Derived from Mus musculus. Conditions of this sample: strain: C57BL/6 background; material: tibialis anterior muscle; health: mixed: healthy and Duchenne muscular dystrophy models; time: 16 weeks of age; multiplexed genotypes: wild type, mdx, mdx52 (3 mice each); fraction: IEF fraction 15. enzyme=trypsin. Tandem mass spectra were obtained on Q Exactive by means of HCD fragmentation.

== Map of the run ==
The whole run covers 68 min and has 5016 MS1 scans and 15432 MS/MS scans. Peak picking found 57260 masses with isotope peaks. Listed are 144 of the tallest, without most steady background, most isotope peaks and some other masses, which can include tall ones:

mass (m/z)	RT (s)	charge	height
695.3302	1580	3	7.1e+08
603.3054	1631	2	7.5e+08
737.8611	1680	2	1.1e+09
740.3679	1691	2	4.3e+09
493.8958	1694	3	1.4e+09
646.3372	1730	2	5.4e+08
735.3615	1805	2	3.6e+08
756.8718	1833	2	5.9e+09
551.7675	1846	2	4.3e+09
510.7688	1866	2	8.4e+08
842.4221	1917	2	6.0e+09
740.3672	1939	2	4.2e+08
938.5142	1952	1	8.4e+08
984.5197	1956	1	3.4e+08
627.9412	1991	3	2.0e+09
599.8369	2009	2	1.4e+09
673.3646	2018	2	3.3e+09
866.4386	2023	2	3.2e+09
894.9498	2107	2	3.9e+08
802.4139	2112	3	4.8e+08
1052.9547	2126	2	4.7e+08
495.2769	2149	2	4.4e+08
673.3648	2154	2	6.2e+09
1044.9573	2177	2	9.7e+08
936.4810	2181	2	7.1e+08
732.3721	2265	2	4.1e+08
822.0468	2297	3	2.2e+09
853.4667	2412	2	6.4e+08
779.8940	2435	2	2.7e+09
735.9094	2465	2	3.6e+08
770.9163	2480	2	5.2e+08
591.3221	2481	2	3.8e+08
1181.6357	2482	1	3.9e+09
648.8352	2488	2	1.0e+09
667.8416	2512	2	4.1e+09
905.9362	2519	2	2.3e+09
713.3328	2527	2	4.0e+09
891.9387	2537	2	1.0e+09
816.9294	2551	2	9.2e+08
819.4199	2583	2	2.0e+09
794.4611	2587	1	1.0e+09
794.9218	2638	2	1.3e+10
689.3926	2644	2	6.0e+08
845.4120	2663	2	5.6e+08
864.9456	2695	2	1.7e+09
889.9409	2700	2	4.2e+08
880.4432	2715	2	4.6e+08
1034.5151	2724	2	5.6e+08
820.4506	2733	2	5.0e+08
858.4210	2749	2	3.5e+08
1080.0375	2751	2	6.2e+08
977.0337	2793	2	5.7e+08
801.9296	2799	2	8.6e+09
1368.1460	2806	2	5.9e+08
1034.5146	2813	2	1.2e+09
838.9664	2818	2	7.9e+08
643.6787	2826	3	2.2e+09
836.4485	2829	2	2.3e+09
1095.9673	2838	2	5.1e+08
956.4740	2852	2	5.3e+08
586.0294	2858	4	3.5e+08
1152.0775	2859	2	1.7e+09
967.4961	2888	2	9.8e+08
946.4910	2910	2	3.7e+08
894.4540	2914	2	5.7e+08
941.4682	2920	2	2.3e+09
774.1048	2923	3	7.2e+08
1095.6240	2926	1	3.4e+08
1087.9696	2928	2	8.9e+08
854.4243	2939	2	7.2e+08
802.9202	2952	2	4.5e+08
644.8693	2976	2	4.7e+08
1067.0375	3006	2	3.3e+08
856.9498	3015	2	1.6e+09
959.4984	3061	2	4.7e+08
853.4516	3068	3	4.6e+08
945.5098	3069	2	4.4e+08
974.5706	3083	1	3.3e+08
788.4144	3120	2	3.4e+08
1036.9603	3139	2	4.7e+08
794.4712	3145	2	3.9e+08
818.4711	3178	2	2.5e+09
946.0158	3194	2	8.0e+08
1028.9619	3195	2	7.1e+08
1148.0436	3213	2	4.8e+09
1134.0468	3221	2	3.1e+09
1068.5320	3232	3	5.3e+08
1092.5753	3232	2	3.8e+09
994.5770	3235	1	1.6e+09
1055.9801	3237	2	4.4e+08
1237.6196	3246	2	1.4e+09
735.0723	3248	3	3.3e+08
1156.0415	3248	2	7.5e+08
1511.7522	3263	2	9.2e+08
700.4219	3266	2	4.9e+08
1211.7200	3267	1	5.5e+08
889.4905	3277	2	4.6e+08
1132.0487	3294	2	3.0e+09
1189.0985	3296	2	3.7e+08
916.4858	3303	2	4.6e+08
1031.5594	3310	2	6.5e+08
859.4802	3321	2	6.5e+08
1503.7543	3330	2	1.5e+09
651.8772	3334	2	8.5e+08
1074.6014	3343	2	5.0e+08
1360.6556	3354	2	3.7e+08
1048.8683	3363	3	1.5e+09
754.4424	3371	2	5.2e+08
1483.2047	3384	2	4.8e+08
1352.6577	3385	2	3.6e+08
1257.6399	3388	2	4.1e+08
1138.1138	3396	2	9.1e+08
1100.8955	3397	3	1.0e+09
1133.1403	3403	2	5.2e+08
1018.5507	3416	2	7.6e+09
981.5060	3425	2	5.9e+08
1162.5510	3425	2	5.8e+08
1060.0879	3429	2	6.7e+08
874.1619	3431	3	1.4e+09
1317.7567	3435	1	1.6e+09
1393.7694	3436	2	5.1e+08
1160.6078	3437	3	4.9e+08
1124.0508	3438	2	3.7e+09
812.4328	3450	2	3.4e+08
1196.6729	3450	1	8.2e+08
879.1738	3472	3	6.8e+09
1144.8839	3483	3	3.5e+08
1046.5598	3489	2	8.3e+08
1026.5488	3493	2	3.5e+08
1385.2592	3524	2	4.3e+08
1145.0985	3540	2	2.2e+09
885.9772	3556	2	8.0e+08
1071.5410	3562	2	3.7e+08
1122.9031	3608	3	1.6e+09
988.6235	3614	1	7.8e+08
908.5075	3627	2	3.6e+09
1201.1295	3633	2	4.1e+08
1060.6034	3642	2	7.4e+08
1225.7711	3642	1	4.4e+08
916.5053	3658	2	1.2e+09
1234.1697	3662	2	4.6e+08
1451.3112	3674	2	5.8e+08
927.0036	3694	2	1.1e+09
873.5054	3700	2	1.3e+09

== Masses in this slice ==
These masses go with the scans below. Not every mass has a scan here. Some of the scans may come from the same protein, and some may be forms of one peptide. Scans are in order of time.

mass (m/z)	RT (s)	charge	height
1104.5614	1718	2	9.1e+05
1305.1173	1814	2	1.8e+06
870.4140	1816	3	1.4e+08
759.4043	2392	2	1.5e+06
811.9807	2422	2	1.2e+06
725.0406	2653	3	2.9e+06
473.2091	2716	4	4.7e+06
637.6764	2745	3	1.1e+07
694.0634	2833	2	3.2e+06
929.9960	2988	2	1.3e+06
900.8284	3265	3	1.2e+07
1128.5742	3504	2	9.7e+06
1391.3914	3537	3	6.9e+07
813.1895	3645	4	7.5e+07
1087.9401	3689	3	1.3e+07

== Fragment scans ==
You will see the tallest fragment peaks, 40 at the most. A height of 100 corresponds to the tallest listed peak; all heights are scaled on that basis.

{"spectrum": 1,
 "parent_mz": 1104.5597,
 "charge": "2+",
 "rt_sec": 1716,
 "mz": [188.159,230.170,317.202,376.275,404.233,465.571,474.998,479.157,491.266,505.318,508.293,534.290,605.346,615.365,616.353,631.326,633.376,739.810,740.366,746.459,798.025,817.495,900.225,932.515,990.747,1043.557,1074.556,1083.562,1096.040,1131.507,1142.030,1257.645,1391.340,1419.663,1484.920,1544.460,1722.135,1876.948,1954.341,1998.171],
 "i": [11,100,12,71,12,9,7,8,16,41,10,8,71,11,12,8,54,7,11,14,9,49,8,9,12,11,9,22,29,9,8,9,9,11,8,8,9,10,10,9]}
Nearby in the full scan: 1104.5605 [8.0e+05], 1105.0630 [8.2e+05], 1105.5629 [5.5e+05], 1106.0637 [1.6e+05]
Marked peaks:
230.170: tag ion
317.202: b1
376.275: y1
404.233: b2
491.266: b3
505.318: y2
615.365: y3-H2O
616.353: y3-NH3
633.376: y3
746.459: y4
817.495: y5
932.515: y6
1043.557: y7-NH3
1096.040: prec-NH3++
1131.507: b9-NH3
Peptide candidates:
1. (tmt)-SSSRAEAN(deam)DQDAIQEK(tmt) (prob. 0.75)
2. (tmt)-SSSRAEANDQ(deam)DAIQEK(tmt) (prob. 0.10)
Protein: Myotilin (Myot, Q9JIF9)

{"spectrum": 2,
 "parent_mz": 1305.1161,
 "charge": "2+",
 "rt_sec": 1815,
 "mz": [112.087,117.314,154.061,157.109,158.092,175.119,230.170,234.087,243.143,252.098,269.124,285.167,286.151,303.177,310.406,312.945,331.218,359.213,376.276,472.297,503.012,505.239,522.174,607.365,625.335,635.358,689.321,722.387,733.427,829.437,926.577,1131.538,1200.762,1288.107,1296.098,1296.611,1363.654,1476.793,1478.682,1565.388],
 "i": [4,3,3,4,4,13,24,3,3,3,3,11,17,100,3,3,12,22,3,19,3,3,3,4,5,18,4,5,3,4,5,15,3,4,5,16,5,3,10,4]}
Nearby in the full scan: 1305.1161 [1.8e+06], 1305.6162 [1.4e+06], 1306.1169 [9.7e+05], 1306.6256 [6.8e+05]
Marked peaks:
112.087: R-NH3 immonium
157.109: y1-H2O
158.092: y1-NH3
175.119: y1
230.170: tag ion
285.167: y2-H2O
286.151: y2-NH3
303.177: y2
331.218: a1
359.213: b1
472.297: b2
505.239: y4
607.365: a3
635.358: b3
689.321: y6
722.387: b4
1131.538: y11
1296.611: prec-NH3++
1478.682: b11
Peptide candidates:
1. (tmt)-ELYSPSGERDDAGQVSPSSDQR (prob. 0.90)
Protein: Synemin (Synm, Q70IV5)

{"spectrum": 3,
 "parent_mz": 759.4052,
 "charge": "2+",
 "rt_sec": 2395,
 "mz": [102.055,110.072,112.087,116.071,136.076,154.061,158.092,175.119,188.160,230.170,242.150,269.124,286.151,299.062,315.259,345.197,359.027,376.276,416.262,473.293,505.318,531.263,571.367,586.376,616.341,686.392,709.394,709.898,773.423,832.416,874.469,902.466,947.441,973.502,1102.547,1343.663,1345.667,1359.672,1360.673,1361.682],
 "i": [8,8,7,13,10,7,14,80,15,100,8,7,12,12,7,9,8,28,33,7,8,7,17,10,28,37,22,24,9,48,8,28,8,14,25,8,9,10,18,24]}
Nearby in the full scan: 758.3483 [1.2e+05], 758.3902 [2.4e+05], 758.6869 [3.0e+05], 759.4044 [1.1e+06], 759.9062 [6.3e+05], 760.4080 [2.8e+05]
Marked peaks:
102.055: E immonium
112.087: R-NH3 immonium
158.092: y1-NH3
175.119: y1
230.170: tag ion
242.150: LQ internal
286.151: y2-NH3
315.259: a1
416.262: y3
571.367: b2
616.341: y5
686.392: b3
773.423: b4
832.416: y7
874.469: a5
902.466: b5
947.441: y8
973.502: b6
1102.547: b7
Peptide candidates:
1. (tmt)-LK(succ)DSEAELQR (prob. 0.90)
Protein: Septin-7 (Septin7, O55131)

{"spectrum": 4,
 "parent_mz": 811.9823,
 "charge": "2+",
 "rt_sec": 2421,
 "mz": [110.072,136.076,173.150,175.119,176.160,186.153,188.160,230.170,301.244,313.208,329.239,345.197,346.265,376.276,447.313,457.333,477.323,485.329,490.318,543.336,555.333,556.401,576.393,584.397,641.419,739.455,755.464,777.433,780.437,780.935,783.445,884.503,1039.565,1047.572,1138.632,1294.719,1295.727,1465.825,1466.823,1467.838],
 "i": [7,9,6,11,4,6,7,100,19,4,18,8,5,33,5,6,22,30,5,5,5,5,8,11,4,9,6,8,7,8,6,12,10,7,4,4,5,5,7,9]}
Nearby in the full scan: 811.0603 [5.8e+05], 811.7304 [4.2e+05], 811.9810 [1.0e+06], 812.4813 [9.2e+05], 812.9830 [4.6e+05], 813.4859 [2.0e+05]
Marked peaks:
136.076: Y immonium
230.170: tag ion
301.244: a1
329.239: b1
376.276: y1
477.323: y2
576.393: y3
584.397: b3
641.419: b4
739.455: y4
755.464: b5
884.503: b6
1039.565: y7
1047.572: b7
1138.632: y8
1294.719: y9
1295.727: y9 13C
Peptide candidates:
1. (tmt)-VRVGNEYVTK(tmt) (prob. 0.99)
Protein: Myosin-7B (Myh7b, A2AQP0)

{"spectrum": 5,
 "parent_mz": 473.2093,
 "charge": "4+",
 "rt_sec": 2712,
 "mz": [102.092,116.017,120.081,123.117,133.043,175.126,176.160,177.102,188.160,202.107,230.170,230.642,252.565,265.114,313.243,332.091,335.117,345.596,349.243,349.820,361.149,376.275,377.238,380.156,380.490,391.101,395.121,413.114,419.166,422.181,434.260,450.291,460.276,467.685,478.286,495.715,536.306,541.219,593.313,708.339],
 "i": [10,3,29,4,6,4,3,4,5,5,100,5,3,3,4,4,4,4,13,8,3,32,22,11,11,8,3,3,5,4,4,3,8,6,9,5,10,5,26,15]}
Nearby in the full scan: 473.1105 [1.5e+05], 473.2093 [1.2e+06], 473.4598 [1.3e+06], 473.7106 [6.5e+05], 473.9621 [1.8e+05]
Marked peaks:
120.081: F immonium
133.043: C(cam) immonium
230.170: tag ion
349.243: a1
376.275: y1
377.238: b1
450.291: a2
460.276: b2-H2O
467.685: y5++
478.286: b2
536.306: y2
541.219: y6++
593.313: b3
708.339: b4
Peptide candidates:
1. (tmt)-FTDDTFC(cam)EAC(cam)K(tmt), carrying a calcium ion in place of two protons (+37.947 Da) at an undetermined site (prob. 0.90)
Protein: Ras-related protein Rab-12 (Rab12, P35283)

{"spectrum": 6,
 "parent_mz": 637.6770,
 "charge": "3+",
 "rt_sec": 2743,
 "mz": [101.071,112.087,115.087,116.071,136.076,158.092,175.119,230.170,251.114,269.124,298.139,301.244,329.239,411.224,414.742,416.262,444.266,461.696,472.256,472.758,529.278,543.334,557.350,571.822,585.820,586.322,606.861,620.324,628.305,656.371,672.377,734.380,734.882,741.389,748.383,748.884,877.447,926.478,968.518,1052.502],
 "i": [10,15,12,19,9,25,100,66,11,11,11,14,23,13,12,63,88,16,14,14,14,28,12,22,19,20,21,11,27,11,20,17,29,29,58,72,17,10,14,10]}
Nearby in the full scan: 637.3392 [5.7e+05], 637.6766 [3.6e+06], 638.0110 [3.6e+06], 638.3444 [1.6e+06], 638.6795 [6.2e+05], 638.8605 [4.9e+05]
Marked peaks:
101.071: Q immonium
112.087: R-NH3 immonium
158.092: y1-NH3
175.119: y1
230.170: tag ion
301.244: a1
329.239: b1
414.742: b5++
416.262: y3
444.266: b2
472.256: b6++
472.758: b6++ 13C
529.278: b7++
543.334: b3
585.820: b8++
586.322: b8++ 13C
620.324: y10++
628.305: y5
672.377: b4
734.380: y12++
734.882: y12++ 13C
741.389: y6
748.383: b11++
748.884: b11++ 13C
926.478: b6-NH3
968.518: y8
Peptide candidates:
1. (tmt)-VDVERDNLIDD(-h2o)LQR (prob. 0.45)
2. (tmt)-VDVERDNLID(-h2o)DLQR (prob. 0.45)
Positional isomers that this scan does not fully resolve.
Protein: Desmin (Des, P31001)

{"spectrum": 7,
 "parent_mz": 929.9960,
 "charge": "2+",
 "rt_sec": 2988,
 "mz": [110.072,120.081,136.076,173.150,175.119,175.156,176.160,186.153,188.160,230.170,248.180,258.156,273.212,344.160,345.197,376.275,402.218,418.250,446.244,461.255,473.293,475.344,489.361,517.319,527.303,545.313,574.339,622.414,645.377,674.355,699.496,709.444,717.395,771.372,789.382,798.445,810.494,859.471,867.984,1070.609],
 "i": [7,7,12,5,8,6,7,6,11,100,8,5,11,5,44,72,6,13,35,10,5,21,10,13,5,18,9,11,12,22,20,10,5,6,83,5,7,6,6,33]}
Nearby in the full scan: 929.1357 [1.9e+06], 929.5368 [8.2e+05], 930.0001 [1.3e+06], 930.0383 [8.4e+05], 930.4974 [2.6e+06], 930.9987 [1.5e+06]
Marked peaks:
120.081: F immonium
136.076: Y immonium
230.170: tag ion
345.197: b1
376.275: y1
418.250: a2
446.244: b2
475.344: y2
517.319: a3
527.303: b3-H2O
545.313: b3
622.414: y3
674.355: b4
709.444: y4
771.372: b5-H2O
789.382: b5
810.494: y5
1070.609: y7
Peptide candidates:
1. (tmt)-DTVEDPYTSFVK(tmt) (prob. 0.99)
Protein: Cofilin-2 (Cfl2, P45591)

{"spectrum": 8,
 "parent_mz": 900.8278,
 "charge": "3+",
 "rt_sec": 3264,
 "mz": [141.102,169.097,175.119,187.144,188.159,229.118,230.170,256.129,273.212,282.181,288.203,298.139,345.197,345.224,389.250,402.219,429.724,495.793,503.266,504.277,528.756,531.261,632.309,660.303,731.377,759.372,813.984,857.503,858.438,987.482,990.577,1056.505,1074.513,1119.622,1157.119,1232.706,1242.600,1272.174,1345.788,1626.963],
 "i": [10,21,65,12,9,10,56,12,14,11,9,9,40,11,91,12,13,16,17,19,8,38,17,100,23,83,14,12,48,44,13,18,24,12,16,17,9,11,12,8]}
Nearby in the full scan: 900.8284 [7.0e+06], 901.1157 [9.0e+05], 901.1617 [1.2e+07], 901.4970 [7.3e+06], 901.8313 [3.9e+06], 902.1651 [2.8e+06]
Marked peaks:
141.102: PA-CO internal
169.097: PA internal
175.119: y1
229.118: EV internal
230.170: tag ion
256.129: SPA internal
282.181: PAL internal
288.203: y2
345.197: b1
389.250: y3
402.219: b2
495.793: y6++
503.266: a3
504.277: y4
531.261: b3
632.309: a4
660.303: b4
731.377: a5
759.372: b5
813.984: y12++
857.503: y13++
858.438: b6
987.482: b7
990.577: y6
1056.505: b8-H2O
1074.513: b8
1119.622: y7
1232.706: y8
1242.600: b10
1345.788: y9
1626.963: y12
Peptide candidates:
1. (tmt)-DGEEVVESPALLLEK(tmt)EDTIR (prob. 0.99)
Protein: Obscurin-like protein 1 (Obsl1, D3YYU8)

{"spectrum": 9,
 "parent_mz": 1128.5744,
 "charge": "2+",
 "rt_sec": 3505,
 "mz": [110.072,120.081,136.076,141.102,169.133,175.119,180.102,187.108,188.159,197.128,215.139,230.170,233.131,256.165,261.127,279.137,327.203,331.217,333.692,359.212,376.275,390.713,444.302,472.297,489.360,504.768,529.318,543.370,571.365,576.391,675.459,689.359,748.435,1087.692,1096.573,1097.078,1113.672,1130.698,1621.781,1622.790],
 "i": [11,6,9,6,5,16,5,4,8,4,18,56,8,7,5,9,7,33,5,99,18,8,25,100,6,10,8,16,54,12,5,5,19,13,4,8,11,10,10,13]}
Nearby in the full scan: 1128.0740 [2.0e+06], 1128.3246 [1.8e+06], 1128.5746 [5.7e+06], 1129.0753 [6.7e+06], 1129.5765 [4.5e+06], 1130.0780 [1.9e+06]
Marked peaks:
120.081: F immonium
136.076: Y immonium
169.133: VP-CO internal
175.119: y1
197.128: VP internal
230.170: tag ion
331.217: a1
359.212: b1
444.302: a2
472.297: b2
543.370: a3
571.365: b3
748.435: y6
1096.573: prec-CH4SO++
1097.078: prec-CH4SO++ 13C
1621.781: y14-CH4SO
1622.790: y14-CH4SO 13C
Peptide candidates:
1. (tmt)-ELVPESQAYM(ox)DLLAFER (prob. 0.90)
Protein: SWI/SNF-related matrix-associated actin-dependent regulator of chromatin subfamily D member 1 (Smarcd1, Q61466) (or a close relative)

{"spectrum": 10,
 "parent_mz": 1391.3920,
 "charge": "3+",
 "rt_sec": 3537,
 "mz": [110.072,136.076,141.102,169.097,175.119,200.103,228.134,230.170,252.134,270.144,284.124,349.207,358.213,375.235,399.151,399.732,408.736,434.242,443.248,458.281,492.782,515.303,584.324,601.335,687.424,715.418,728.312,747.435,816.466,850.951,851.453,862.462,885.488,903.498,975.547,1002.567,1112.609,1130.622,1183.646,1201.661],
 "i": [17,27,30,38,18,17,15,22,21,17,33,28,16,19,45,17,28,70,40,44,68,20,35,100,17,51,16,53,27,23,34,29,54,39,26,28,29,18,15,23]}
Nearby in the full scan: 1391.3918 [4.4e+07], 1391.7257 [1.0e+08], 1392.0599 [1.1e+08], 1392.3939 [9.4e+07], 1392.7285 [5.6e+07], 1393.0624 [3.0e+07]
Marked peaks:
110.072: H immonium
136.076: Y immonium
141.102: PA-CO internal
169.097: PA internal
175.119: y1
200.103: QA internal
228.134: VQ internal
230.170: tag ion
252.134: PAT-H2O internal
270.144: PAT internal
284.124: PAD internal
349.207: b4-H2O++
358.213: b4++
375.235: y3
399.151: PADD internal
399.732: b5-H2O++
408.736: b5++
443.248: b6-H2O++
458.281: b1
492.782: b7-H2O++
515.303: b2
584.324: b3-H2O
601.335: b9++
687.424: a4
715.418: b4
747.435: y7
816.466: b5
850.951: y16++
851.453: y16++ 13C
862.462: y8
885.488: b6-H2O
903.498: b6
975.547: y9
1002.567: b7
1112.609: y10
1130.622: b8
1183.646: y11
1201.661: b9
Peptide candidates:
1. (tmt)-K(succ)GSITSVQAIYVPADDLTDPAPATTFAHLDATTVLSR (prob. 0.40)
Protein: ATP synthase F(1) complex catalytic subunit beta, mitochondrial (Atp5f1b, P56480), if the peptide is right

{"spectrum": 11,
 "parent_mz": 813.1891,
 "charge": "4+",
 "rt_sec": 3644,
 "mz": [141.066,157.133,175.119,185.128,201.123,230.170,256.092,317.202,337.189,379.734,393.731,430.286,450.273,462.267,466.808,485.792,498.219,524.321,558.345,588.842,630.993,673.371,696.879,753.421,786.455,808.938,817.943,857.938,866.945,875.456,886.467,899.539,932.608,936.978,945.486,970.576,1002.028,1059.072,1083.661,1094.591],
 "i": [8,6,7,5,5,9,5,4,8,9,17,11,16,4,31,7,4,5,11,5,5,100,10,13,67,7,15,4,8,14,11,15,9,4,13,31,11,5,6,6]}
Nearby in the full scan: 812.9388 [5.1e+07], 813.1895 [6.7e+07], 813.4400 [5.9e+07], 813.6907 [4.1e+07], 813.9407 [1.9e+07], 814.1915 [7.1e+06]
Marked peaks:
157.133: IA-CO internal
175.119: y1
185.128: IA internal
201.123: LS internal
230.170: tag ion
317.202: b1
430.286: b2
558.345: b3
673.371: b4
786.455: b5
857.938: y14-H2O++
866.945: y14++
899.539: b6
970.576: b7
1083.661: b8
Peptide candidates:
1. (tmt)-SLQDIIAILGM(ox)DELSEEDK(succ)LTVSRAR with an M+2 precursor (prob. 0.40)
Protein: ATP synthase F(1) complex catalytic subunit beta, mitochondrial (Atp5f1b, P56480), if the peptide is right

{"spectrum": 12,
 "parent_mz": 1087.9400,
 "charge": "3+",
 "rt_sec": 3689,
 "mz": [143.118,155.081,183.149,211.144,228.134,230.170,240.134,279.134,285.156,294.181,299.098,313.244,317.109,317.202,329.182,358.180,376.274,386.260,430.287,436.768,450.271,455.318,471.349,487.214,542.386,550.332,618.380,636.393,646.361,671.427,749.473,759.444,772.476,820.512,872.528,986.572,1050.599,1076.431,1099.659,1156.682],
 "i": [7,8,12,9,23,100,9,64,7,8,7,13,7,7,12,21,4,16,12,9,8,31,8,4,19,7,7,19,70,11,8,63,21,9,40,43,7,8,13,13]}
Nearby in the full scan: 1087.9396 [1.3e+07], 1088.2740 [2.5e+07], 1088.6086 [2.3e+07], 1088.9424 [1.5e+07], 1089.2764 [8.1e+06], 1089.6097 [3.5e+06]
Marked peaks:
155.081: GP internal
183.149: PL-CO internal
211.144: PL internal
228.134: IN internal
230.170: tag ion
279.134: y2
285.156: NIG internal
317.109: GGSD internal
317.202: b1
358.180: PLM(ox) internal
430.287: b2
455.318: K(tmt)P internal
471.349: LK(tmt) internal
542.386: ALK(tmt) internal
618.380: y3-H2O
636.393: y3
646.361: b4
671.427: EALK(tmt) internal
749.473: y4
759.444: b5
820.512: y5
872.528: b6
986.572: b7
1050.599: y7
1099.659: b8
1156.682: b9
Peptide candidates:
1. (tmt)-SITDIINIGIGGSDLGPLM(ox)VTEALK(tmt)PY (prob. 0.85)
2. (tmt)-SITDIINIGIGGSDLGP(ox)LMVTEALK(tmt)PY (prob. 0.10)
Positional isomers that this scan does not fully resolve.
Protein: Glucose-6-phosphate isomerase (Gpi, P06745)

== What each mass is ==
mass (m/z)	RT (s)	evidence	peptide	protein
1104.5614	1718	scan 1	(tmt)-SSSRAEAN(deam)DQDAIQEK(tmt) (uncertain)	Myot
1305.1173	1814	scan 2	(tmt)-ELYSPSGERDDAGQVSPSSDQR	Synm
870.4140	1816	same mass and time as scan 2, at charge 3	(tmt)-ELYSPSGERDDAGQVSPSSDQR	Synm
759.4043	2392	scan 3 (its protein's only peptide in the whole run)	(tmt)-LK(succ)DSEAELQR	Septin7 (rests on one peptide)
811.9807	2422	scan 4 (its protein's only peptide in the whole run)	(tmt)-VRVGNEYVTK(tmt)	Myh7b (rests on one peptide)
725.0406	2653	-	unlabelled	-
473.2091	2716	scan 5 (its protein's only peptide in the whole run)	(tmt)-FTDDTFC(cam)EAC(cam)K(tmt), carrying a calcium ion in place of two protons (+37.947 Da) at an undetermined site	Rab12 (rests on one peptide)
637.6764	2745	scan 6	(tmt)-VDVERDNLIDD(-h2o)LQR (site uncertain)	Des
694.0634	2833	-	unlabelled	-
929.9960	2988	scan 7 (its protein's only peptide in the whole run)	(tmt)-DTVEDPYTSFVK(tmt)	Cfl2 (rests on one peptide)
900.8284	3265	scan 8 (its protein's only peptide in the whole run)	(tmt)-DGEEVVESPALLLEK(tmt)EDTIR	Obsl1 (rests on one peptide)
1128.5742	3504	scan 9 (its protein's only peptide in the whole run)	(tmt)-ELVPESQAYM(ox)DLLAFER	Smarcd1 (or a close relative) (rests on one peptide)
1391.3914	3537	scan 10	(tmt)-K(succ)GSITSVQAIYVPADDLTDPAPATTFAHLDATTVLSR (only a guess)	Atp5f1b, if the peptide is right
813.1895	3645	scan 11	(tmt)-SLQDIIAILGM(ox)DELSEEDK(succ)LTVSRAR with an M+2 precursor (only a guess)	Atp5f1b, if the peptide is right
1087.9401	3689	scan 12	(tmt)-SITDIINIGIGGSDLGPLM(ox)VTEALK(tmt)PY (site uncertain)	Gpi